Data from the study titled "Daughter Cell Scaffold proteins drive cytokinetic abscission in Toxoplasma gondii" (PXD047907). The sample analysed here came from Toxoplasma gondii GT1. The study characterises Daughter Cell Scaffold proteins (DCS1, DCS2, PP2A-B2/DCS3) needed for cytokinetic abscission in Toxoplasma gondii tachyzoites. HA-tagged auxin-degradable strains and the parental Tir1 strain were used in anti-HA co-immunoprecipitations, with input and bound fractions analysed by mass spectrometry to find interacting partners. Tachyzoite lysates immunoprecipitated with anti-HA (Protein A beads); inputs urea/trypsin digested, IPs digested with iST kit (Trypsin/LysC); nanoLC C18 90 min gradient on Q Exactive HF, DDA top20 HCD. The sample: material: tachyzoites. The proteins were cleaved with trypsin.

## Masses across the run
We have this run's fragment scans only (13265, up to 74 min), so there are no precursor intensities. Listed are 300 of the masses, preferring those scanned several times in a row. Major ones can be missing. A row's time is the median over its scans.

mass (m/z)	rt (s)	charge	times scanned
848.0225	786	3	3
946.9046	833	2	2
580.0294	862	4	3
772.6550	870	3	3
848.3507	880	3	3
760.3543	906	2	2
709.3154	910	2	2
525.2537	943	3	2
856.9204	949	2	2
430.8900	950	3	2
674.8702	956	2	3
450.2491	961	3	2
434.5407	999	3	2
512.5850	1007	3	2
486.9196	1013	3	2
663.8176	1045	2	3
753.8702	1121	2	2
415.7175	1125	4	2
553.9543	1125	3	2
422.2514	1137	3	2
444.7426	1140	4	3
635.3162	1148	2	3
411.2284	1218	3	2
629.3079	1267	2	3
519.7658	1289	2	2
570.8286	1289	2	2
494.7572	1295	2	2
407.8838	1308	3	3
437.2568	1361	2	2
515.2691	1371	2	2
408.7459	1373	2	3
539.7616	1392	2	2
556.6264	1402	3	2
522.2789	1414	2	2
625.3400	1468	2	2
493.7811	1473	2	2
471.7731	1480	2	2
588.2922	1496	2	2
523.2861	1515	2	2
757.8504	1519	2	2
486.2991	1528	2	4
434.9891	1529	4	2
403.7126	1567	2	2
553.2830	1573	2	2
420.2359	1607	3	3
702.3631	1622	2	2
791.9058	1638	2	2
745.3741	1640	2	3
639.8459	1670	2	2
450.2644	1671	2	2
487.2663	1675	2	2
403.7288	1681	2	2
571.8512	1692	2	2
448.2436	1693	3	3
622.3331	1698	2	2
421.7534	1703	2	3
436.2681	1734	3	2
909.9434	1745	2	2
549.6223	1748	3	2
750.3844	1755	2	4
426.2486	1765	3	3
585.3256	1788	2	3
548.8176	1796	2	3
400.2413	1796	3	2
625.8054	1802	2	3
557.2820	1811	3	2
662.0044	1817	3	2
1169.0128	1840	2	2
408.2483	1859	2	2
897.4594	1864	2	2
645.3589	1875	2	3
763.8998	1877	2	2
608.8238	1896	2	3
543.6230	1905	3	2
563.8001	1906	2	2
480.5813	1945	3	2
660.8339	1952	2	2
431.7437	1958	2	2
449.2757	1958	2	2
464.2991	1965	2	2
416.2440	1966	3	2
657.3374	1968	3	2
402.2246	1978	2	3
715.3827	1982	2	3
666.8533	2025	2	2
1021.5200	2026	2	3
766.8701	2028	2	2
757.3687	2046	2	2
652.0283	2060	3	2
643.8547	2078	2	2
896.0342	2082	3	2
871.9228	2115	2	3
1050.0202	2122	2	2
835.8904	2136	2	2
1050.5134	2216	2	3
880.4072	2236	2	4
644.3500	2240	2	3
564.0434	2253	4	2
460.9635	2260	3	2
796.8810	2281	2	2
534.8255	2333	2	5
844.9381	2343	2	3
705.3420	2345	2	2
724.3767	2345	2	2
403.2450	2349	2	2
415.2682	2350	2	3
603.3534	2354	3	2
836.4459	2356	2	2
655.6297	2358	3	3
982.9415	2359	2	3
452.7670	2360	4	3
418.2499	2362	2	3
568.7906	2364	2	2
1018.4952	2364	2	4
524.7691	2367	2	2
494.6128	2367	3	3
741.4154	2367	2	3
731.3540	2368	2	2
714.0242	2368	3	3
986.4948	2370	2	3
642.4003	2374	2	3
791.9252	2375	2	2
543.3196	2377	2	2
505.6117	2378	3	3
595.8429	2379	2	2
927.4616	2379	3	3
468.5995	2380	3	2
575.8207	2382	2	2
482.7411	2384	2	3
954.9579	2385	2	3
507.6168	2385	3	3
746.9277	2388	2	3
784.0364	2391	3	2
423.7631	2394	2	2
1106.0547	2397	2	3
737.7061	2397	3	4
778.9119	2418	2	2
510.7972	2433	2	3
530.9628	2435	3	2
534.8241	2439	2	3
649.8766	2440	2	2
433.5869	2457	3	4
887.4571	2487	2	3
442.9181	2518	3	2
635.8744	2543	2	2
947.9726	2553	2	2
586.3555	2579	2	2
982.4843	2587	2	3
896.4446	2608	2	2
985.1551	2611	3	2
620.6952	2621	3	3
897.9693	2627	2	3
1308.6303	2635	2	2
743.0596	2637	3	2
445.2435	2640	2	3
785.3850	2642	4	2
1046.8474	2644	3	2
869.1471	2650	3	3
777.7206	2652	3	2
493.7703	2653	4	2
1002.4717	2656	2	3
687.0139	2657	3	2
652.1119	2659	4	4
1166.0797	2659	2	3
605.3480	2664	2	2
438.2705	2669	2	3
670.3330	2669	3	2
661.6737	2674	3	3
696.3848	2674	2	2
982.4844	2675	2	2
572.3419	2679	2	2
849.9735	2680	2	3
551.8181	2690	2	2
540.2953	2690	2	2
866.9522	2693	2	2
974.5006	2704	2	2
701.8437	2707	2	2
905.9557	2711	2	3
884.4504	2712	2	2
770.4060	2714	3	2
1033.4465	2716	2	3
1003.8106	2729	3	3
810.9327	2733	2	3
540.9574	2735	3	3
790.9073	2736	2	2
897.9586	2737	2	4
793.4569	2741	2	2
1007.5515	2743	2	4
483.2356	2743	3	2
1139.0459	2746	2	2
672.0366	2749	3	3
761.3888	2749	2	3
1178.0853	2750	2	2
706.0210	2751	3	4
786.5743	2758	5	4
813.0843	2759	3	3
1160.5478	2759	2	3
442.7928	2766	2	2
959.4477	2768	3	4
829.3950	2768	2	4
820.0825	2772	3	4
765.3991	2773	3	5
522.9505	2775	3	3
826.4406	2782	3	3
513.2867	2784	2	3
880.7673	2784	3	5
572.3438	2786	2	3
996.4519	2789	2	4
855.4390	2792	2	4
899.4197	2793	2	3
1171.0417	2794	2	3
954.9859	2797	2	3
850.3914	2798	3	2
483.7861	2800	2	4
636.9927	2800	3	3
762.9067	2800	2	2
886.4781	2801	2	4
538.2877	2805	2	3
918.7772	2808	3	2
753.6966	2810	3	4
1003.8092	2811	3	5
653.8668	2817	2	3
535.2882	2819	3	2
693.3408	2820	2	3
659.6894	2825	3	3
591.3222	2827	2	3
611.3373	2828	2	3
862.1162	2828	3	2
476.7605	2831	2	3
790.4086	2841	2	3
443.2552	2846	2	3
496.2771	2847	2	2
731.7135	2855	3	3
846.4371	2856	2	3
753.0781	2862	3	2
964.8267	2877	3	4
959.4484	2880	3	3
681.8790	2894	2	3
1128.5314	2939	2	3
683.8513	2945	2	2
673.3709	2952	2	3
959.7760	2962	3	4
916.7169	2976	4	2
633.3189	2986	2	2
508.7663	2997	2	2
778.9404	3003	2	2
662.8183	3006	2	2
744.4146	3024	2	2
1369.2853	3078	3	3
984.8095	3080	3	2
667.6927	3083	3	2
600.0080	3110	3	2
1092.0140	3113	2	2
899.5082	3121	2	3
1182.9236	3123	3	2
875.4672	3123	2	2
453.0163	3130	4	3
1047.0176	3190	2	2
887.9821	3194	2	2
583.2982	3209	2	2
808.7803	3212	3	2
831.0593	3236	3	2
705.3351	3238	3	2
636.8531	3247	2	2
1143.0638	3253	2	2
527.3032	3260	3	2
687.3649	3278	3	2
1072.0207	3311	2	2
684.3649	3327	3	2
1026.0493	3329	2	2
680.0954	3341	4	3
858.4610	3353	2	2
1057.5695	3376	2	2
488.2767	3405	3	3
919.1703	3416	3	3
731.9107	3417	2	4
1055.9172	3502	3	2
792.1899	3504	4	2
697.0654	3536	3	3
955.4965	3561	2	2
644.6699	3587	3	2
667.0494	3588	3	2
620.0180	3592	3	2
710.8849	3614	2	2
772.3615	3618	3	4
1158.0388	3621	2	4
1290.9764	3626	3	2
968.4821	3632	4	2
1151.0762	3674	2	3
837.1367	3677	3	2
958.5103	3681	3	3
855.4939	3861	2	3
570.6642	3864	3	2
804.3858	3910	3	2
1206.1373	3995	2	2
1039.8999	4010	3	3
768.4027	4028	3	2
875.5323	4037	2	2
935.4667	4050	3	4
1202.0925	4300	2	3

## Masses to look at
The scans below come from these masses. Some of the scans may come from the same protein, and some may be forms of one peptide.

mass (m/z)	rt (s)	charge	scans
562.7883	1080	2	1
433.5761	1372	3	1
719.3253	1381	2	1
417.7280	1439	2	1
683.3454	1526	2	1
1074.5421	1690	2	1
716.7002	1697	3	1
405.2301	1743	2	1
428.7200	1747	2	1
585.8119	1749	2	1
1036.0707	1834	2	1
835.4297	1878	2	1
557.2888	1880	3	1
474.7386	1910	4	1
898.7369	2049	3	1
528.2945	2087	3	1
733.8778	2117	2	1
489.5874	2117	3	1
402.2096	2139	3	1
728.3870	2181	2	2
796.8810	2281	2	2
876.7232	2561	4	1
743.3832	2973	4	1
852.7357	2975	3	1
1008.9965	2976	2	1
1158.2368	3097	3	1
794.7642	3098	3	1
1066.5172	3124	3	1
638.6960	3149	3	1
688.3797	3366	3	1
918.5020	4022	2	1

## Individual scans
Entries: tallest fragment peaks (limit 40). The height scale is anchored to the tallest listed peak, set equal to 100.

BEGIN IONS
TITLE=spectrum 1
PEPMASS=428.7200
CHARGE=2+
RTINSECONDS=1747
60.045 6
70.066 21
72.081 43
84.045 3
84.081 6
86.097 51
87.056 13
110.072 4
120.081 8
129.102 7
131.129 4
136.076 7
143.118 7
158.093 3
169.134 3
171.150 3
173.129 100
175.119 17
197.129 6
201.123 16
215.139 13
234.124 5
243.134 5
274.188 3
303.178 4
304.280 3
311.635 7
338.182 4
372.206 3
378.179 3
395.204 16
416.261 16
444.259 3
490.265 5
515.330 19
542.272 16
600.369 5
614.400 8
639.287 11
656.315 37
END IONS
Matched peaks: 175.119: y1 +R, 338.182: y2 +Y, 395.204: y3 +G, 542.272: y4 +F, 656.315: y5 +N, 201.123: b2 +SL, 158.093: y1-NH3, 378.179: y3-NH3, 639.287: y5-NH3, 60.045: a1, 173.129: a2, 86.097: immonium L/I, 87.056: immonium N, 120.081: immonium F, 136.076: immonium Y
Likeliest peptide: SLNFGYR, 99%

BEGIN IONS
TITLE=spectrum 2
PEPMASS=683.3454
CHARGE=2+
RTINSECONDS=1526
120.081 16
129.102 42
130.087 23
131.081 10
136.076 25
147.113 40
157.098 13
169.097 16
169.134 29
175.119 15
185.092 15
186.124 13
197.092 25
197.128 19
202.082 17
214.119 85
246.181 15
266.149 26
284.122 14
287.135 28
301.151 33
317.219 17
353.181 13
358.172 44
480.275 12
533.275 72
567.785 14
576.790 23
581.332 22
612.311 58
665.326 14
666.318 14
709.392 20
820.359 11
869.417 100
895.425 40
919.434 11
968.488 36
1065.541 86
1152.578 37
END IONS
Matched peaks: 147.113: y1 +K, 246.181: y2 +V, 317.219: y3 +A, 581.332: y5 +TY, 709.392: y6 +Q, 869.417: y7 +C[+57.0215], 968.488: y8 +V, 1065.541: y9 +P, 533.275: y9++, 1152.578: y10 +S, 576.790: y10++, 214.119: b2 +VN, 301.151: b3 +S, 129.102: y1-H2O, 130.087: y1-NH3, 567.785: y10-H2O++, 197.092: b2-NH3, 284.122: b3-NH3, 186.124: a2, 157.098: int SP-CO, 169.134: int PV-CO, 185.092: int SP, 197.128: int PV, 202.082: int NS, 136.076: immonium Y
Likeliest peptide: VNSPVC[+57.0215]QTYAVK, 99%

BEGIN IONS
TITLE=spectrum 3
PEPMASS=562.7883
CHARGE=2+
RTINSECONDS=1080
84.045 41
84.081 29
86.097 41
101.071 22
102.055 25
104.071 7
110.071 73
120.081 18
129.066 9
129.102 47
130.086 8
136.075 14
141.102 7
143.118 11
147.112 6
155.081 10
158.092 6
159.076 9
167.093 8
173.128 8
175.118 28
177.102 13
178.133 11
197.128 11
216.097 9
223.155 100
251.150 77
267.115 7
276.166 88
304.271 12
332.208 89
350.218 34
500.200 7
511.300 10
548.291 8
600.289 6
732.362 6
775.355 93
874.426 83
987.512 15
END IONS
Matched peaks: 175.118: y1 +R, 276.166: y2 +T, 775.355: y7, 874.426: y8 +V, 987.512: y9 +I, 251.150: b2 +HI, 350.218: b3 +V, 158.092: y1-NH3, 332.208: b3-H2O, 223.155: a2, 197.128: int VP, 500.200: int PDATD, 86.097: immonium L/I, 110.071: immonium H
Likeliest peptide: HIVPDATDTR, 99%

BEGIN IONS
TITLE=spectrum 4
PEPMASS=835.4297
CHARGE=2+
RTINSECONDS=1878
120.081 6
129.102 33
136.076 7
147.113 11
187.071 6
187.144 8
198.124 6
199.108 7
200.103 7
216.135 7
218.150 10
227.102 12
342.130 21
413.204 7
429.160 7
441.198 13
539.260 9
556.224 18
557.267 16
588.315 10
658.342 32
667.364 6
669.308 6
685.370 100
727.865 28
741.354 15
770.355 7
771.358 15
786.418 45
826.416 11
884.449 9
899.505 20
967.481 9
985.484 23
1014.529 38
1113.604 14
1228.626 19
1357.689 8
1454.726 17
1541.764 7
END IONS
Matched peaks: 147.113: y1 +K, 218.150: y2 +A, 588.315: y5 +PC[+57.0215]L, 685.370: y6 +P, 786.418: y7 +T, 899.505: y8 +I, 1014.529: y9 +D, 1113.604: y10 +V, 1228.626: y11 +D, 1454.726: y13 +PE, 727.865: y13++, 1541.764: y14 +S, 216.135: b2 +KS, 771.358: b7, 884.449: b8 +I, 985.484: b9 +T, 129.102: y1-H2O, 198.124: b2-H2O, 199.108: b2-NH3, 967.481: b9-H2O, 826.416: prec-H2O++, 227.102: int PE, 342.130: int PED, 429.160: int SPED, 441.198: int PEDV, 556.224: int PEDVD, 669.308: int PEDVDI
Likeliest peptide: KSPEDVDITPPC[+57.0215]LAK, 99%

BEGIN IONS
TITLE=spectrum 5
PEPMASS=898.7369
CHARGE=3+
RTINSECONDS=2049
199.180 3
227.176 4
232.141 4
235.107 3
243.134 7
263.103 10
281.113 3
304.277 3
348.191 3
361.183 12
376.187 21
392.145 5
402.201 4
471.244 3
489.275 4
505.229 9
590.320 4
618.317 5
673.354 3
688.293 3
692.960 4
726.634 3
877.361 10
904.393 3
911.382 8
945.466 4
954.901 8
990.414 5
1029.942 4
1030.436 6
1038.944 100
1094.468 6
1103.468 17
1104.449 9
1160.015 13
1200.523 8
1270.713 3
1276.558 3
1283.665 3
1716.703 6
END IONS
Matched peaks: 232.141: y2 +GR, 361.183: y3 +E, 877.361: y8, 1276.558: y12, 911.382: y19++, 954.901: y20++ +S, 990.414: y21++ +A, 1038.944: y22++ +P, 1103.468: y23++ +E, 1160.015: y24++ +L, 263.103: b2 +FD, 376.187: b3 +I, 489.275: b4 +L, 618.317: b5 +E, 1029.942: y22-H2O++, 1030.436: y22-NH3++, 1094.468: y23-H2O++, 235.107: a2, 348.191: a3, 590.320: a5, 199.180: int IL-CO, 227.176: int IL, 243.134: int LE, 471.244: int DILE
Likeliest peptide: FDILEPASGGTASGDRAGDESQGDEGR, 90%

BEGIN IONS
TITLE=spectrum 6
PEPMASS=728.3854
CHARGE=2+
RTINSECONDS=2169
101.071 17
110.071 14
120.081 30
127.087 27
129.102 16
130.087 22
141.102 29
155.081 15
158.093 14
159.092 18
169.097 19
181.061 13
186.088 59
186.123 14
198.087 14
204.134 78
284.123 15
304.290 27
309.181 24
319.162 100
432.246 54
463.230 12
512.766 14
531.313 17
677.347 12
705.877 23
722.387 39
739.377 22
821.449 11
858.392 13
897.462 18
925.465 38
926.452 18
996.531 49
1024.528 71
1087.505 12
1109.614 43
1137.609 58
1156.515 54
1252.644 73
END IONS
Matched peaks: none
Likeliest peptide: no reliable match

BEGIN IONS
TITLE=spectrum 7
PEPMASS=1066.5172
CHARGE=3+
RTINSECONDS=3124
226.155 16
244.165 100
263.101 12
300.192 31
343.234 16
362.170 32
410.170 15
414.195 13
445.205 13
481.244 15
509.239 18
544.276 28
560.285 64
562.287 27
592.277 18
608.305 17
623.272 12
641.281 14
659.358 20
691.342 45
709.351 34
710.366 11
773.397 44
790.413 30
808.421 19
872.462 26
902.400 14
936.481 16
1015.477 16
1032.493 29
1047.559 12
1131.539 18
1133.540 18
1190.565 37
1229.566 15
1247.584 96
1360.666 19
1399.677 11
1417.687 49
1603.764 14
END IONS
Matched peaks: 244.165: y2 +PK, 343.234: y3 +V, 560.285: y5 +GC[+57.0215], 659.358: y6 +V, 773.397: y7 +N, 872.462: y8 +V, 1032.493: y9 +C[+57.0215], 1133.540: y10 +T, 1190.565: y11 +G, 1247.584: y12 +G, 1360.666: y13 +L, 1417.687: y14 +G, 1603.764: y15 +W, 1131.539: y22++, 300.192: b3 +TVV, 562.287: b5 +FD, 709.351: b6 +F, 808.421: b7 +V, 936.481: b8 +Q, 226.155: y2-H2O, 1015.477: y9-NH3, 1229.566: y12-H2O, 1399.677: y14-H2O, 544.276: b5-H2O, 691.342: b6-H2O, 790.413: b7-H2O, 263.101: int FD, 362.170: int VFD, 410.170: int FDF, 414.195: int QPST, 509.239: int VFDF
Likeliest peptide: TVVFDFVQPSTQGSTWGLGGTC[+57.0215]VNVGC[+57.0215]VPK, 99%

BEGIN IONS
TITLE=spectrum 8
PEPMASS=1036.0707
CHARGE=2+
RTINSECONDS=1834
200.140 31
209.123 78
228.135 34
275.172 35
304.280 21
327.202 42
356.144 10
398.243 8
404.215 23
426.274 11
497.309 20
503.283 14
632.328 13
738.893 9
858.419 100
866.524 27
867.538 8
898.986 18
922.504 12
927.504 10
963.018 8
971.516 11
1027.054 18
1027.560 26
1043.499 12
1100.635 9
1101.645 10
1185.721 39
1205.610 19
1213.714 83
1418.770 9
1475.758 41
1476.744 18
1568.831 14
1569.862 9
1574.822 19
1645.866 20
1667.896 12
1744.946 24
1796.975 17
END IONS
Matched peaks: 275.172: y3 +GAK, 404.215: y4 +E, 503.283: y5 +V, 632.328: y6 +E, 858.419: y8 +PE, 971.516: y9 +I, 1205.610: y11 +PH, 1475.758: y14 +GGR, 1574.822: y15 +V, 1645.866: y16 +A, 1744.946: y17 +V, 922.504: y18++ +V, 228.135: b2 +NI, 327.202: b3 +V, 426.274: b4 +V, 497.309: b5 +A, 866.524: b9, 1100.635: b11 +PH, 1213.714: b12 +I, 1568.831: b15 +PEE, 1667.896: b16 +V, 1796.975: b17 +E, 898.986: b17++, 927.504: b18++ +G, 963.018: b19++ +A, 200.140: a2, 1185.721: a12, 1027.054: prec-H2O++, 1027.560: prec-NH3++, 356.144: int PEE, 1101.645: b11 M+1
Likeliest peptide: NIVVAVGGRPHIPEEVEGAK, 99%

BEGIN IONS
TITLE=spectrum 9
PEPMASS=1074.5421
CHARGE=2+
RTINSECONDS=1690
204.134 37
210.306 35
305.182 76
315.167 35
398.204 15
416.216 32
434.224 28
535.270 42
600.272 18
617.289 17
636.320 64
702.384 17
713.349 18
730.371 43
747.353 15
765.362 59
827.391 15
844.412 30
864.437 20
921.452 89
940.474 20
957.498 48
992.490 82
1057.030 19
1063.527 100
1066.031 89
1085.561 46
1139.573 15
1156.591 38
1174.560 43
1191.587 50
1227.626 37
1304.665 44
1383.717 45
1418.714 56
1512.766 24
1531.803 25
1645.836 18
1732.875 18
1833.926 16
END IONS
Matched peaks: 204.134: y2 +GK, 305.182: y3 +T, 434.224: y4 +E, 535.270: y5 +T, 636.320: y6 +T, 765.362: y7 +E, 864.437: y8 +V, 921.452: y9 +G, 992.490: y10 +A, 1063.527: y11 +A, 1191.587: y12 +Q, 1304.665: y13 +L, 1418.714: y14 +N, 1531.803: y15 +L, 1645.836: y16 +N, 1732.875: y17 +S, 1833.926: y18 +T, 315.167: b3 +KAD, 416.216: b4 +T, 617.289: b6 +SN, 730.371: b7 +L, 844.412: b8 +N, 957.498: b9 +L, 1085.561: b10 +Q, 1156.591: b11 +A, 1227.626: b12 +A, 1383.717: b14 +GV, 1512.766: b15 +E, 747.353: y7-H2O, 1174.560: y12-NH3, 398.204: b4-H2O, 713.349: b7-NH3, 827.391: b8-NH3, 940.474: b9-NH3, 1139.573: b11-NH3, 1066.031: prec-NH3++
Likeliest peptide: KADTSNLNLQAAGVETTETGK, 99%

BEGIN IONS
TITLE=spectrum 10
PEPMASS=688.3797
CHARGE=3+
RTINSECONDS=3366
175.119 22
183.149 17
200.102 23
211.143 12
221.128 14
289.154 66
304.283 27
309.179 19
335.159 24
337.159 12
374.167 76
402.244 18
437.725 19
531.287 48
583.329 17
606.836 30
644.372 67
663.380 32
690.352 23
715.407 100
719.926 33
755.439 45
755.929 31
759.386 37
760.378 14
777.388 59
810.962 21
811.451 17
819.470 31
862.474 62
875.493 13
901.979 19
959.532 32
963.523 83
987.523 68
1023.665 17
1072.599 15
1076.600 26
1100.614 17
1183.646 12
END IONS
Matched peaks: 175.119: y1 +R, 402.244: y3 +NL, 531.287: y4 +E, 644.372: y5 +L, 715.407: y6 +A, 862.474: y7 +F, 963.523: y8 +T, 1076.600: y9 +L, 690.352: b6, 777.388: b7 +S, 437.725: b8++ +P, 987.523: b9 +L, 1100.614: b10 +L, 1183.646: b11-H2O, 959.532: a9, 183.149: int PL-CO, 211.143: int PL
Likeliest peptide: ARDFTVSPLLTFALENLR, 99%

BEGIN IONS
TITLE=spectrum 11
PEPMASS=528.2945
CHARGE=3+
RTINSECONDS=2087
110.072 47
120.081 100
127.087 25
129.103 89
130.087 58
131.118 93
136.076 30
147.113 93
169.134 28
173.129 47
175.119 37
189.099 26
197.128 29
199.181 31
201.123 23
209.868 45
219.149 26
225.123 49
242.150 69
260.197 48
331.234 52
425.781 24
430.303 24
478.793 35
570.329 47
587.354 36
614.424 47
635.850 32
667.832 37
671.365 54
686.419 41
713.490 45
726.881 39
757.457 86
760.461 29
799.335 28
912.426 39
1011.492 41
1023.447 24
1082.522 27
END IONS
Matched peaks: 147.113: y1 +K, 260.197: y2 +L, 331.234: y3 +A, 430.303: y4 +V, 614.424: y6 +AL, 713.490: y7 +V, 425.781: y8++ +H, 570.329: y11++ +DSS, 635.850: y12++ +M, 671.365: y13++ +A, 242.150: b2 +LQ, 129.103: y1-H2O, 130.087: y1-NH3, 726.881: y14-NH3++, 225.123: b2-NH3, 110.072: immonium H
Likeliest peptide: LQAMDSSHVALVALK, 99%

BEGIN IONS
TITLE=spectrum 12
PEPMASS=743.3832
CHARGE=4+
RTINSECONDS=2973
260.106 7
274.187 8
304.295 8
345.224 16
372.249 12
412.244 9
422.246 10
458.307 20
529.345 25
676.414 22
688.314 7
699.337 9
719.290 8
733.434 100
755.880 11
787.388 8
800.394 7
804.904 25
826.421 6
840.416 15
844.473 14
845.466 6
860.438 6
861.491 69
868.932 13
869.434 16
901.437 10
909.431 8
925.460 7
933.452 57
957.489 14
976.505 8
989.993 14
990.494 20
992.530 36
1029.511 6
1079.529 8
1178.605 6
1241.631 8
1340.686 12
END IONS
Matched peaks: 274.187: y2 +VR, 345.224: y3 +A, 458.307: y4 +L, 529.345: y5 +A, 676.414: y6 +F, 733.434: y7 +G, 861.491: y8 +Q, 992.530: y9 +M, 688.314: b6, 787.388: b7 +V, 957.489: b9 +GI, 1340.686: b12 +HFV, 804.904: b15++ +GPN, 840.416: b16++ +A, 868.932: b17++ +G, 933.452: b18++ +E, 989.993: b19++ +L, 844.473: y8-NH3, 260.106: int MQ, 869.434: b17++ M+1, 990.494: b19++ M+1
Likeliest peptide: SEDEKVVGIHFVGPNAGELMQGFALAVR, 99%

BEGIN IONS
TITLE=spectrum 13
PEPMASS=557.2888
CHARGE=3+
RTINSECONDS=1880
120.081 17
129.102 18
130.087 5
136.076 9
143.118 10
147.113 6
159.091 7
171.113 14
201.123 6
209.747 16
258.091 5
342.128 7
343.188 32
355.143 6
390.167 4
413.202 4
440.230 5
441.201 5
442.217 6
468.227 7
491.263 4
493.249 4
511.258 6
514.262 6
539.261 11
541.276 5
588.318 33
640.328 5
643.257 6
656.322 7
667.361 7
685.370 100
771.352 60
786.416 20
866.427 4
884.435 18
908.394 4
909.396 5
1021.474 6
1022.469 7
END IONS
The same neutral mass as scan 4, at another charge and at about the same time. Recurring here: scan 4's b7, b8, y1, y5, y6 and y7.
Matched peaks: 147.113: y1 +K, 491.263: y4 +C[+57.0215]LA, 588.318: y5 +P, 685.370: y6 +P, 343.188: y6++, 786.416: y7 +T, 656.322: b6, 771.352: b7 +D, 884.435: b8 +I, 493.249: b9++ +T, 129.102: y1-H2O, 130.087: y1-NH3, 201.123: y2-NH3, 866.427: b8-H2O, 258.091: int PC[+57.0215], 342.128: int PED, 355.143: int PPC[+57.0215], 441.201: int PEDV, 468.227: int PPC[+57.0215]L, 539.261: int PPC[+57.0215]LA
Likeliest peptide: KSPEDVDITPPC[+57.0215]LAK, 99%

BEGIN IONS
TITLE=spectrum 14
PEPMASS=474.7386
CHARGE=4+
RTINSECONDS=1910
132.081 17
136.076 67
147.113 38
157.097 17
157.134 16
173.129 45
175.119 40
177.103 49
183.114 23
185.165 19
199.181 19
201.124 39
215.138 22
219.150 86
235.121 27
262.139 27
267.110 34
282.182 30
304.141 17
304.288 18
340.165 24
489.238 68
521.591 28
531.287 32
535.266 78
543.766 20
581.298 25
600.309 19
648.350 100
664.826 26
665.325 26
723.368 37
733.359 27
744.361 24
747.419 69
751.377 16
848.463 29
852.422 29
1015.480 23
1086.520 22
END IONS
Matched peaks: 147.113: y1 +K, 262.139: y2 +D, 751.377: y6, 852.422: y7 +T, 1015.480: y8 +Y, 1086.520: y9 +A, 543.766: y9++, 600.309: y10++ +L, 664.826: y11++ +E, 733.359: y12++ +H, 489.238: y12+++, 521.591: y13+++ +P, 340.165: b6-H2O++, 219.150: a2, 136.076: immonium Y, 665.325: y11++ M+1
Likeliest peptide: FVSPHELAYTFRGEDK, 99%
Likely co-fragmented peptide: VTVLSLC[+57.0215]R/2 at m/z 474.27, with 175.119: y1, 201.124: b2, 535.266: y4, 648.350: y5, 747.419: y6, 848.463: y7

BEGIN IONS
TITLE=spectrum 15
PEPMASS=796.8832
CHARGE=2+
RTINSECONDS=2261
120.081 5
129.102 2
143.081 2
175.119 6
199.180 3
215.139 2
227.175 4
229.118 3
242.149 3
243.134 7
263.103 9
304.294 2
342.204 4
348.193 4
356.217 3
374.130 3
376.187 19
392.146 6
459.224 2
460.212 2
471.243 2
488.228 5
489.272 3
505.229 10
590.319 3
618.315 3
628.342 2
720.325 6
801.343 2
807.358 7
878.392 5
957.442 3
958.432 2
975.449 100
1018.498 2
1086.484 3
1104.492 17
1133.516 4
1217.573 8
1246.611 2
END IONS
Against scan 5, this peptide measures about 1101.44 Da lighter. Shared peaks include that scan's b2, b3, b4 and b5. Moved by the same mass, divided by the ion's charge: scan 5's y12 to 175.119 (y1 here), y22++ to 488.228 (y11++ here).
Matched peaks: 175.119: y1 +R, 720.325: y8, 807.358: y9 +S, 878.392: y10 +A, 975.449: y11 +P, 488.228: y11++, 1104.492: y12 +E, 1217.573: y13 +L, 263.103: b2 +FD, 376.187: b3 +I, 489.272: b4 +L, 618.315: b5 +E, 1246.611: b13, 957.442: y11-H2O, 958.432: y11-NH3, 1086.484: y12-H2O, 348.193: a3, 590.319: a5, 199.180: int IL-CO, 215.139: int LE-CO, 227.175: int IL, 229.118: int DI, 243.134: int LE, 342.204: int DIL, 356.217: int ILE, 471.243: int DILE, 120.081: immonium F
Likeliest peptide: FDILEPASGGTASGDR, 99%

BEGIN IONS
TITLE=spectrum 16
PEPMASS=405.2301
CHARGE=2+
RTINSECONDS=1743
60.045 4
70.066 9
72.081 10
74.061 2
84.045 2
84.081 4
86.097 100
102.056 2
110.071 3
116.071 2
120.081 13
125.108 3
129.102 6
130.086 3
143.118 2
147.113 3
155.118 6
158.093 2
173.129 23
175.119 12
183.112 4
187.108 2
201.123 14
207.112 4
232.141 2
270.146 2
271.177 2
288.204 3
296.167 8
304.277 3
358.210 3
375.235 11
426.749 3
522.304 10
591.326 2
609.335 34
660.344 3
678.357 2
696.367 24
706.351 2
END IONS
Matched peaks: 175.119: y1 +R, 288.204: y2 +L, 375.235: y3 +S, 522.304: y4 +F, 609.335: y5 +S, 696.367: y6 +S, 201.123: b2 +LS, 158.093: y1-NH3, 271.177: y2-NH3, 358.210: y3-NH3, 591.326: y5-H2O, 296.167: y5-H2O++, 678.357: y6-H2O, 183.112: b2-H2O, 270.146: b3-H2O, 173.129: a2, 60.045: immonium S, 86.097: immonium L/I, 120.081: immonium F
Likeliest peptide: LSSFSLR, 98%

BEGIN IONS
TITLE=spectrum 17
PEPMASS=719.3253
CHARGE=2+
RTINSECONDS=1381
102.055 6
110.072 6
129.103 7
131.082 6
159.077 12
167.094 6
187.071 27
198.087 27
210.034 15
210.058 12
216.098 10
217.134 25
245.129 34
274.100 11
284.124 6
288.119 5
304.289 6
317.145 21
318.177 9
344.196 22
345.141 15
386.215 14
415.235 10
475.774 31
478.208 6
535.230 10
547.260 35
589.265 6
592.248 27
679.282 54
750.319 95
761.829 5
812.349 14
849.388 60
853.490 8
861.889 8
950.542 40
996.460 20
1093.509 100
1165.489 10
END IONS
Matched peaks: 318.177: y4, 478.208: y5 +C[+57.0215], 535.230: y6 +G, 592.248: y7 +G, 679.282: y8 +S, 750.319: y9 +A, 849.388: y10 +V, 996.460: y11 +F, 1093.509: y12 +P, 547.260: y12++, 159.077: b2 +AS, 216.098: b3 +G, 345.141: b4 +E, 589.265: b6 +PF, 129.103: y1-H2O, 198.087: b3-H2O, 131.082: a2, 317.145: a4, 187.071: int GE, 217.134: int PF-CO, 245.129: int PF, 284.124: int GEP, 344.196: int PFV, 415.235: int PFVA, 102.055: immonium E
Likeliest peptide: ASGEPFVASGGC[+57.0215]GGGK, 99%

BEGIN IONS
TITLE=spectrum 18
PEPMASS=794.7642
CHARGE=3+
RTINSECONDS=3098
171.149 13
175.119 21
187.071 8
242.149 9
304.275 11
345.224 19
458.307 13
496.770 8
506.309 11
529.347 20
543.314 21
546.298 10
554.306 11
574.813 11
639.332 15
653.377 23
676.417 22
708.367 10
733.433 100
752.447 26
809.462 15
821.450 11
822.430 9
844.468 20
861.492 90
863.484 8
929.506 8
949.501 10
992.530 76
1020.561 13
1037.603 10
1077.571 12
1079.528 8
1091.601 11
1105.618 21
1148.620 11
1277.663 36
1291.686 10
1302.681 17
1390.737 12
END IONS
Relative to scan 12, the neutral mass is about 588.23 Da lighter. Shared peaks include that scan's y3, y4, y5, y6, y7, y8 and y9. Moved by the same mass, divided by the ion's charge: that scan's b12 to 752.447 (b7 here), b16++ to 546.298 (b11++ here), b17++ to 574.813 (b12++ here), b18++ to 639.332 (b13++ here).
Matched peaks: 175.119: y1 +R, 345.224: y3 +AV, 458.307: y4 +L, 529.347: y5 +A, 676.417: y6 +F, 733.433: y7 +G, 861.492: y8 +Q, 992.530: y9 +M, 496.770: y9++, 1105.618: y10 +L, 1291.686: y12 +GE, 506.309: b5, 653.377: b6 +F, 752.447: b7 +V, 809.462: b8 +G, 1020.561: b10 +PN, 1091.601: b11 +A, 546.298: b11++, 1148.620: b12 +G, 574.813: b12++, 1277.663: b13 +E, 639.332: b13++, 1390.737: b14 +L, 844.468: y8-NH3, 171.149: a2, 187.071: int GE
Likeliest peptide: VVGIHFVGPNAGELMQGFALAVR, 99%

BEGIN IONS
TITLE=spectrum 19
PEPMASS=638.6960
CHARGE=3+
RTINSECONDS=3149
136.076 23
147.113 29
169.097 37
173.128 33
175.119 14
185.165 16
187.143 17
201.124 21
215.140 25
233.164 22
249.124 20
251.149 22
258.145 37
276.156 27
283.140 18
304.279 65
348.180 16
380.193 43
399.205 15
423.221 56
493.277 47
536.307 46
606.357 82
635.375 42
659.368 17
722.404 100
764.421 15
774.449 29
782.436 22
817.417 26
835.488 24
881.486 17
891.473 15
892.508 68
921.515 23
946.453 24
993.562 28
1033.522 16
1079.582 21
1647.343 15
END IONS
Matched peaks: 147.113: y1 +K, 276.156: y2 +E, 423.221: y3 +F, 536.307: y4 +L, 635.375: y5 +V, 722.404: y6 +S, 835.488: y7 +I, 892.508: y8 +G, 993.562: y9 +T, 380.193: b3 +LEH, 493.277: b4 +L, 606.357: b5 +L, 774.449: b7 +PA, 921.515: b8 +F, 1079.582: b10 +TG, 258.145: y2-H2O, 215.140: a2, 169.097: int PA, 173.128: int IS-CO, 201.124: int IS, 249.124: int FT, 251.149: int HL
Likeliest peptide: LEHLLPAFTGISVLFEK, 99%

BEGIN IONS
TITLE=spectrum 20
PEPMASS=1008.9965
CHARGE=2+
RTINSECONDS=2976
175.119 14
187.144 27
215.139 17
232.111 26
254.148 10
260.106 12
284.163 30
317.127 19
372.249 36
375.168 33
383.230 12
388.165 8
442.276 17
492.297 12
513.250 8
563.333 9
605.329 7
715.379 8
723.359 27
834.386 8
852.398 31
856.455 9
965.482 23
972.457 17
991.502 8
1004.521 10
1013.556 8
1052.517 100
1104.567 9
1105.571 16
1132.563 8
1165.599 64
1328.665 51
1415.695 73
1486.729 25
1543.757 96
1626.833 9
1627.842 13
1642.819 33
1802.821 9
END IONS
Matched peaks: 175.119: y1 +R, 492.297: y4 +GFL, 563.333: y5 +A, 723.359: y6 +C[+57.0215], 1328.665: y11, 1415.695: y12 +S, 1486.729: y13 +A, 1543.757: y14 +G, 1642.819: y15 +V, 1802.821: y16 +C[+57.0215], 215.139: b2 +TL, 375.168: b3 +C[+57.0215], 852.398: b8, 965.482: b9 +I, 1052.517: b10 +S, 1165.599: b11 +L, 513.250: b5-H2O, 834.386: b8-H2O, 187.144: a2, 232.111: int C[+57.0215]V-CO, 260.106: int C[+57.0215]V, 317.127: int C[+57.0215]VG, 388.165: int C[+57.0215]VGA
Likeliest peptide: TLC[+57.0215]VGASYISLEC[+57.0215]AGFLR, 99%

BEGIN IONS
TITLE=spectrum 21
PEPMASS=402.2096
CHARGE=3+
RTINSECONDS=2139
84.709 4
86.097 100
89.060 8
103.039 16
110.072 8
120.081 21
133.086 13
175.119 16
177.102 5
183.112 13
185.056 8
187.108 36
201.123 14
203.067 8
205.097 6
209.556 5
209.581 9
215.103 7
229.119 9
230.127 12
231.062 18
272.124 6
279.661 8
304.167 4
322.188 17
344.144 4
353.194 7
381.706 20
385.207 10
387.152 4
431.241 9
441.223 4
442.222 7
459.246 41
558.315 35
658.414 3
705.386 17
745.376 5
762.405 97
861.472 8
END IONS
Matched peaks: 175.119: y1 +R, 322.188: y2 +F, 459.246: y3 +H, 230.127: y3++, 558.315: y4 +V, 279.661: y4++, 705.386: y5 +F, 353.194: y5++, 762.405: y6 +G, 381.706: y6++, 861.472: y7 +V, 431.241: y7++, 229.119: b2 +LD, 344.144: b3 +D, 442.222: b8++, 745.376: y6-NH3, 201.123: a2, 177.102: int GF-CO, 187.108: int DV-CO, 203.067: int DD-CO, 205.097: int GF, 215.103: int DV, 231.062: int DD, 272.124: int DVG, 304.167: int VGF, 387.152: int DDVG, 441.223: int GFVH, 86.097: immonium L/I, 110.072: immonium H, 120.081: immonium F
Likeliest peptide: LDDVGFVHFR, 99%

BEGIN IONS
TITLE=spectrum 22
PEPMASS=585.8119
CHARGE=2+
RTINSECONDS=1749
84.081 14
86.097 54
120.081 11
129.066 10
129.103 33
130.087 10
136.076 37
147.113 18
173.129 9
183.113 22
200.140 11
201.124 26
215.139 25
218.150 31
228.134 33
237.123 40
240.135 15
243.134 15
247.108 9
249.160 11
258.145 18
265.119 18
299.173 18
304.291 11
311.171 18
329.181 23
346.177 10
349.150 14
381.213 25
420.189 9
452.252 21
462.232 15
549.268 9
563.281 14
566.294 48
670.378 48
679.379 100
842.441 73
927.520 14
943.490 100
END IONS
Matched peaks: 147.113: y1 +K, 218.150: y2 +A, 381.213: y3 +Y, 452.252: y4 +A, 566.294: y5 +N, 679.379: y6 +I, 842.441: y7 +Y, 943.490: y8 +T, 129.066: b2 +AG, 228.134: b3 +V, 329.181: b4 +T, 129.103: y1-H2O, 130.087: y1-NH3, 201.124: y2-NH3, 549.268: y5-NH3, 311.171: b4-H2O, 200.140: a3, 237.123: int TY-CO, 240.135: int GVT-H2O, 247.108: int TY-H2O, 258.145: int GVT, 265.119: int TY, 299.173: int INA, 349.150: int NAY, 420.189: int NAYA, 462.232: int YINA, 84.081: immonium K-NH3, 86.097: immonium L/I, 136.076: immonium Y
Likeliest peptide: AGVTYINAYAK, 99%

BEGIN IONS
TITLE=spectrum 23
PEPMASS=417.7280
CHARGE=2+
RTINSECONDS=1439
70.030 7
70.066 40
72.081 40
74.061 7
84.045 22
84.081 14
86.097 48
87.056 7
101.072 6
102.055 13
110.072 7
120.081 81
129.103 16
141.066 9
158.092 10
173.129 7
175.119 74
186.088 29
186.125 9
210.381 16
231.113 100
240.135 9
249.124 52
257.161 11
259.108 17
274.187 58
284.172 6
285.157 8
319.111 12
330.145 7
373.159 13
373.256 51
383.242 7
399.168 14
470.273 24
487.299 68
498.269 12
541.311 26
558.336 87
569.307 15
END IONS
Matched peaks: 175.119: y1 +R, 274.187: y2 +V, 373.256: y3 +V, 487.299: y4 +N, 558.336: y5 +A, 158.092: y1-NH3, 257.161: y2-NH3, 470.273: y4-NH3, 541.311: y5-NH3, 259.108: b2-H2O, 330.145: b3-H2O, 102.055: a1, 249.124: a2, 186.088: int AN, 285.157: int ANV, 72.081: immonium V, 84.045: immonium E-H2O, 87.056: immonium N, 120.081: immonium F
Likeliest peptide: EFANVVR, 99%

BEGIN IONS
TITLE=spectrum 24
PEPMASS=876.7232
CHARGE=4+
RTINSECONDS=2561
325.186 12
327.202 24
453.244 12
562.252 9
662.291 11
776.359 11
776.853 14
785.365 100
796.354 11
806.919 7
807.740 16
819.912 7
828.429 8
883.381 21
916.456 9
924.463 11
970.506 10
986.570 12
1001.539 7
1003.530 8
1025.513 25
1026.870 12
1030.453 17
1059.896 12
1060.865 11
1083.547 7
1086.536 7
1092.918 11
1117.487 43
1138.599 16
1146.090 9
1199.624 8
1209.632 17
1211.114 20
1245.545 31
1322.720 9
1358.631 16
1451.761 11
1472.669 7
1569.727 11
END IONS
Matched peaks: 924.463: y8, 1025.513: y9 +T, 1138.599: y10 +I, 1209.632: y11 +A, 1322.720: y12 +L, 1451.761: y13 +E, 1146.090: y21++, 1026.870: y29+++, 1059.896: y30+++ +V, 1092.918: y31+++ +V, 327.202: b3 +NIV
Likeliest peptide: NIVVAVGGRPHIPEEVEGAKELAITSDDIFSLK, 90%
Likely co-fragmented peptide: ALPNLQSFSSFGSGEGR/2 at m/z 877.43, with 796.354: y8, 1030.453: y10, 1117.487: y11, 1245.545: y12, 1358.631: y13, 1472.669: y14, 1569.727: y15

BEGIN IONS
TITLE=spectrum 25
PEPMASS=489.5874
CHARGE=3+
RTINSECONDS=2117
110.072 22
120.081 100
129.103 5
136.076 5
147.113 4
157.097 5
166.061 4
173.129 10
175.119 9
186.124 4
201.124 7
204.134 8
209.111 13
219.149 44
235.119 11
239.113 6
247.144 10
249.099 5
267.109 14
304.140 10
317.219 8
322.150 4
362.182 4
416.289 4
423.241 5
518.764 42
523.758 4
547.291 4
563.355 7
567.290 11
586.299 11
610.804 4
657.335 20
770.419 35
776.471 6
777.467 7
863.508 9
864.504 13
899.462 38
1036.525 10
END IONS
Relative to scan 14, this peptide measures about 429.18 Da lighter. Shifted by that mass, divided by the ion's charge: that scan's y8 to 586.299 (y4 here), y9 to 657.335 (y5 here), y12++ to 518.764 (y8++ here).
Matched peaks: 175.119: y1 +R, 586.299: y4 +YTF, 657.335: y5 +A, 770.419: y6 +L, 899.462: y7 +E, 1036.525: y8 +H, 518.764: y8++, 567.290: y9++ +P, 610.804: y10++ +S, 247.144: b2 +FV, 219.149: a2, 235.119: int PH, 239.113: int HE-CO, 249.099: int HE-H2O, 267.109: int HE, 304.140: int SPH-H2O, 322.150: int SPH, 110.072: immonium H, 120.081: immonium F, 136.076: immonium Y
Likeliest peptide: FVSPHELAYTFR, 99%
Likely co-fragmented peptide: ISNVFVIGK/2 at m/z 488.80, with 147.113: y1, 201.124: b2, 204.134: y2, 317.219: y3, 416.289: y4, 563.355: y5, 776.471: y7

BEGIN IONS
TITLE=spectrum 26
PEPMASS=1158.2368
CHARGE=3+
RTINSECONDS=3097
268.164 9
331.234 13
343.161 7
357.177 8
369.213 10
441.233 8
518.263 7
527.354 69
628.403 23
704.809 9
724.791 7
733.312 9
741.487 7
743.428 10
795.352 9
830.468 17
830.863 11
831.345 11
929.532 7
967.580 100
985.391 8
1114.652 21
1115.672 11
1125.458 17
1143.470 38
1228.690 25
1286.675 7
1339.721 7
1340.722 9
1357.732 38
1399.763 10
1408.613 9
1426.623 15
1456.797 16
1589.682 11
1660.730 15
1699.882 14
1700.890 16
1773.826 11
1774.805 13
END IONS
Matched peaks: 331.234: y3 +AIK, 527.354: y5 +PV, 628.403: y6 +T, 741.487: y7 +L, 967.580: y9 +PE, 1114.652: y10 +F, 1228.690: y11 +N, 1357.732: y12 +E, 1456.797: y13 +V, 1699.882: y16 +GDA, 985.391: b9, 1143.470: b11 +SA, 1426.623: b14 +PSV, 1589.682: b15 +Y, 795.352: b15++, 1660.730: b16 +A, 830.863: b16++, 1773.826: b17 +I, 1339.721: y12-H2O, 1340.722: y12-NH3, 1286.675: y25-NH3++, 1125.458: b11-H2O, 1408.613: b14-H2O, 704.809: b14-H2O++, 268.164: int PVA, 343.161: int VEN, 357.177: int TSAP, 369.213: int TPVA, 441.233: int PELT, 518.263: int PSVYA, 1700.890: y16 M+1
Likeliest peptide: IVC[+57.0215]DGDSHTSAPSVYAIGDAVENFPELTPVAIK, 90%

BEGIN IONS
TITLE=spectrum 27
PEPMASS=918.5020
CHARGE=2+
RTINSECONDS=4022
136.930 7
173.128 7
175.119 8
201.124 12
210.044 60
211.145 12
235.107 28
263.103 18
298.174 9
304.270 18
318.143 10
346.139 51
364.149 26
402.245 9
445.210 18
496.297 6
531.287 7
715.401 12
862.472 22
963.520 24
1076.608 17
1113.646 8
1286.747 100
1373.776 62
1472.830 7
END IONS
Against scan 10, the neutral mass is about 227.13 Da lighter. The peaks in common include that scan's y1, y3, y4, y6, y7, y8 and y9.
Matched peaks: 175.119: y1 +R, 402.245: y3 +NL, 531.287: y4 +E, 715.401: y6 +AL, 862.472: y7 +F, 963.520: y8 +T, 1076.608: y9 +L, 1286.747: y11 +PL, 1373.776: y12 +S, 1472.830: y13 +V, 263.103: b2 +DF, 364.149: b3 +T, 346.139: b3-H2O, 445.210: b4-H2O, 235.107: a2, 173.128: int TV-CO, 201.124: int TV, 211.145: int PL, 298.174: int SPL
Likeliest peptide: DFTVSPLLTFALENLR, 99%

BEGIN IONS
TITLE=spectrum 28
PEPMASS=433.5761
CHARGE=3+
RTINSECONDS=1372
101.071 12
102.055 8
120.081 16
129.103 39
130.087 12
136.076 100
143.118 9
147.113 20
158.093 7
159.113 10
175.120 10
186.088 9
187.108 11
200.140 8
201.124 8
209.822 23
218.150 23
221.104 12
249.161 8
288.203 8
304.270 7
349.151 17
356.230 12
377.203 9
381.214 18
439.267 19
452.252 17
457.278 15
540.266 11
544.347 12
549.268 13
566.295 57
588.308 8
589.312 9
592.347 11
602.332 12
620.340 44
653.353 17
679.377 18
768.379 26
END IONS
Compared with scan 22, the neutral mass is about 128.10 Da heavier. Shared peaks include that scan's y1, y2, y3, y4, y5 and y6. Shifted by that mass: scan 22's b3 to 356.230 (b4 here), b4 to 457.278 (b5 here).
Matched peaks: 147.113: y1 +K, 218.150: y2 +A, 381.214: y3 +Y, 452.252: y4 +A, 566.295: y5 +N, 679.377: y6 +I, 200.140: b2 +KA, 356.230: b4 +GV, 457.278: b5 +T, 620.340: b6 +Y, 129.103: y1-H2O, 130.087: y1-NH3, 201.124: y2-NH3, 549.268: y5-NH3, 120.081: b3-H2O++, 439.267: b5-H2O, 602.332: b6-H2O, 592.347: a6, 158.093: int NA-CO, 186.088: int NA, 349.151: int NAY, 136.076: immonium Y
Likeliest peptide: KAGVTYINAYAK, 99%

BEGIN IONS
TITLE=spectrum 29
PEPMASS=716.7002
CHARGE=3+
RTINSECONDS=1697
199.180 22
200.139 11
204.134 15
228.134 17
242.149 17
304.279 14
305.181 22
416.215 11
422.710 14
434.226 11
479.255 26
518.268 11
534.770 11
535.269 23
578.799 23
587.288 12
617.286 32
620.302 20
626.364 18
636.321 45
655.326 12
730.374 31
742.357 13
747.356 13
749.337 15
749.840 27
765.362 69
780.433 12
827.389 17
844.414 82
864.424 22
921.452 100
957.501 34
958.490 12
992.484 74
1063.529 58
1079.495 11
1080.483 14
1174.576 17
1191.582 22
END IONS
Same neutral mass as scan 9, in a different charge state and at about the same time. Shared peaks include that scan's y5, y6, y7, y8, y9, y10, y11 and y12.
Matched peaks: 204.134: y2 +GK, 305.181: y3 +T, 434.226: y4 +E, 535.269: y5 +T, 636.321: y6 +T, 765.362: y7 +E, 864.424: y8 +V, 921.452: y9 +G, 992.484: y10 +A, 1063.529: y11 +A, 1191.582: y12 +Q, 200.139: b2 +KA, 416.215: b4 +DT, 617.286: b6 +SN, 730.374: b7 +L, 844.414: b8 +N, 422.710: b8++, 957.501: b9 +L, 479.255: b9++, 578.799: b11++ +QA, 747.356: y7-H2O, 1174.576: y12-NH3, 587.288: y12-H2O++, 827.389: b8-NH3, 534.770: b10-NH3++, 228.134: int NL, 242.149: int LQ
Likeliest peptide: KADTSNLNLQAAGVETTETGK, 99%

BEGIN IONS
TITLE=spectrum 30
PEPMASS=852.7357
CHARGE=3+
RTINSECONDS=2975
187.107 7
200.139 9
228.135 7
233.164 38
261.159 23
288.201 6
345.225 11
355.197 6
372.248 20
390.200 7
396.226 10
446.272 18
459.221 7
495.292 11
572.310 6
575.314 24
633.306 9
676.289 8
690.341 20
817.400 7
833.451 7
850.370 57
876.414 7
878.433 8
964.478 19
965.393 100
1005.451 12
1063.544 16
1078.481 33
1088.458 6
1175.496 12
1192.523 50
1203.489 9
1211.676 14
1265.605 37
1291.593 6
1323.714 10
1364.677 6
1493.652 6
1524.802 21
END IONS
Matched peaks: 288.201: y2 +LR, 345.225: y3 +G, 446.272: y4 +T, 575.314: y5 +E, 690.341: y6 +D, 850.370: y7 +C[+57.0215], 965.393: y8 +D, 1078.481: y9 +L, 1192.523: y10 +N, 1291.593: y11 +V, 1493.652: y13 +SD, 261.159: b2 +LF, 390.200: b3 +E, 964.478: b8, 1063.544: b9 +V, 1265.605: b11 +SD, 633.306: b11++, 1364.677: b12 +V, 1175.496: y10-NH3, 459.221: b4-H2O, 572.310: b5-H2O, 233.164: a2, 187.107: int VS, 200.139: int NL-CO, 228.135: int NL
Likeliest peptide: LFESIKDMVSDVNLDC[+57.0215]DETGLR, 99%

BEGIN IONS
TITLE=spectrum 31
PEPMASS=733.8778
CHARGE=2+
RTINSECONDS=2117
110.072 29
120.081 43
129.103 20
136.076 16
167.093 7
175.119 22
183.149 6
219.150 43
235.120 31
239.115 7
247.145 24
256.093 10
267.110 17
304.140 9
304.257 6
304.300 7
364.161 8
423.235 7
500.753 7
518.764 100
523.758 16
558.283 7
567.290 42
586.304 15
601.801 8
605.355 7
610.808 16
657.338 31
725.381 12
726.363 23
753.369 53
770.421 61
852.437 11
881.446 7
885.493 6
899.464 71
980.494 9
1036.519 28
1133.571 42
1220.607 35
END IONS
The same neutral mass as scan 25, in a different charge state and at about the same time. The peaks in common include that scan's y4, y5, y6, y7, y8, y8++, y9++ and y10++.
Matched peaks: 175.119: y1 +R, 423.235: y3 +TF, 586.304: y4 +Y, 657.338: y5 +A, 770.421: y6 +L, 899.464: y7 +E, 1036.519: y8 +H, 518.764: y8++, 1133.571: y9 +P, 567.290: y9++, 1220.607: y10 +S, 610.808: y10++, 247.145: b2 +FV, 881.446: b8, 558.283: y9-H2O++, 601.801: y10-H2O++, 219.150: a2, 235.120: int PH, 239.115: int HE-CO, 267.110: int HE, 364.161: int PHE, 110.072: immonium H, 120.081: immonium F, 136.076: immonium Y
Likeliest peptide: FVSPHELAYTFR, 99%

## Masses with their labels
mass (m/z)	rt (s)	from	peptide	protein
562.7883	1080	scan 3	HIVPDATDTR	Uncharacterized protein (S7WDN8)
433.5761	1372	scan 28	KAGVTYINAYAK	Thioredoxin reductase (S7W164)
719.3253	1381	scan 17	ASGEPFVASGGC[+57.0215]GGGK	Thioredoxin reductase (S7W164)
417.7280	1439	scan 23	EFANVVR	DNA sliding clamp PCNA (A0A125YTT0)
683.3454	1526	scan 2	VNSPVC[+57.0215]QTYAVK	DNA sliding clamp PCNA (A0A125YTT0)
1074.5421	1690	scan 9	KADTSNLNLQAAGVETTETGK	Thioredoxin reductase (S7W164)
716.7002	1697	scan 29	KADTSNLNLQAAGVETTETGK	Thioredoxin reductase (S7W164)
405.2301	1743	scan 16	LSSFSLR	DNA sliding clamp PCNA (A0A125YTT0)
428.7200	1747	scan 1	SLNFGYR	Thioredoxin reductase (S7W164)
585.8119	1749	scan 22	AGVTYINAYAK	Thioredoxin reductase (S7W164)
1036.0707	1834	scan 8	NIVVAVGGRPHIPEEVEGAK	Thioredoxin reductase (S7W164)
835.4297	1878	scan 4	KSPEDVDITPPC[+57.0215]LAK	Thioredoxin reductase (S7W164)
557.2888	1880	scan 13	KSPEDVDITPPC[+57.0215]LAK	Thioredoxin reductase (S7W164)
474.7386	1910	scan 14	FVSPHELAYTFRGEDK	Thioredoxin reductase (S7W164)
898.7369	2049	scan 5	FDILEPASGGTASGDRAGDESQGDEGR	DNA sliding clamp PCNA (A0A125YTT0)
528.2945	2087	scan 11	LQAMDSSHVALVALK	DNA sliding clamp PCNA (A0A125YTT0)
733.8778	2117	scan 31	FVSPHELAYTFR	Thioredoxin reductase (S7W164)
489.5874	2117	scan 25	FVSPHELAYTFR	Thioredoxin reductase (S7W164)
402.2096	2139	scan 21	LDDVGFVHFR	DNA sliding clamp PCNA (A0A125YTT0)
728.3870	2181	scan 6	no label	-
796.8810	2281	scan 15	FDILEPASGGTASGDR	DNA sliding clamp PCNA (A0A125YTT0)
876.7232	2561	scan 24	NIVVAVGGRPHIPEEVEGAKELAITSDDIFSLK	Thioredoxin reductase (S7W164)
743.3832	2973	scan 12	SEDEKVVGIHFVGPNAGELMQGFALAVR	Thioredoxin reductase (S7W164)
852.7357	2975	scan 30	LFESIKDMVSDVNLDC[+57.0215]DETGLR	DNA sliding clamp PCNA (A0A125YTT0)
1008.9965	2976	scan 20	TLC[+57.0215]VGASYISLEC[+57.0215]AGFLR	Thioredoxin reductase (S7W164)
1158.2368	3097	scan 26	IVC[+57.0215]DGDSHTSAPSVYAIGDAVENFPELTPVAIK	Thioredoxin reductase (S7W164)
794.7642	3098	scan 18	VVGIHFVGPNAGELMQGFALAVR	Thioredoxin reductase (S7W164)
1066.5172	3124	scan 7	TVVFDFVQPSTQGSTWGLGGTC[+57.0215]VNVGC[+57.0215]VPK	Thioredoxin reductase (S7W164)
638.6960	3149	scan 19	LEHLLPAFTGISVLFEK	RAP domain-containing protein (S7UQF2)
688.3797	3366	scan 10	ARDFTVSPLLTFALENLR	Uncharacterized protein (S7WDN8)
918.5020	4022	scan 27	DFTVSPLLTFALENLR	Uncharacterized protein (S7WDN8)

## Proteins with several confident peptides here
- Scans 1, 4, 7, 8, 9, 12, 13, 14, 17, 18, 20, 22, 24, 25, 26, 28, 29 and 31: 15 peptides of Thioredoxin reductase (TGGT1_309730, S7W164). These scans cover residues 185-214, 259-265, 270-297, 303-335, 341-358, 439-492, 568-582, 588-615 and 645-660 of its 662 residues.
- Scans 2, 5, 11, 15, 16, 21, 23 and 30: 8 peptides of DNA sliding clamp PCNA (TGGT1_247460, A0A125YTT0). These scans cover residues 15-61, 111-117, 145-151, 201-212 and 241-267 of its 317 residues.
- Scans 3, 10 and 27: 3 peptides of Uncharacterized protein (TGGT1_269620, S7WDN8). These scans cover residues 359-368 and 506-523 of its 554 residues.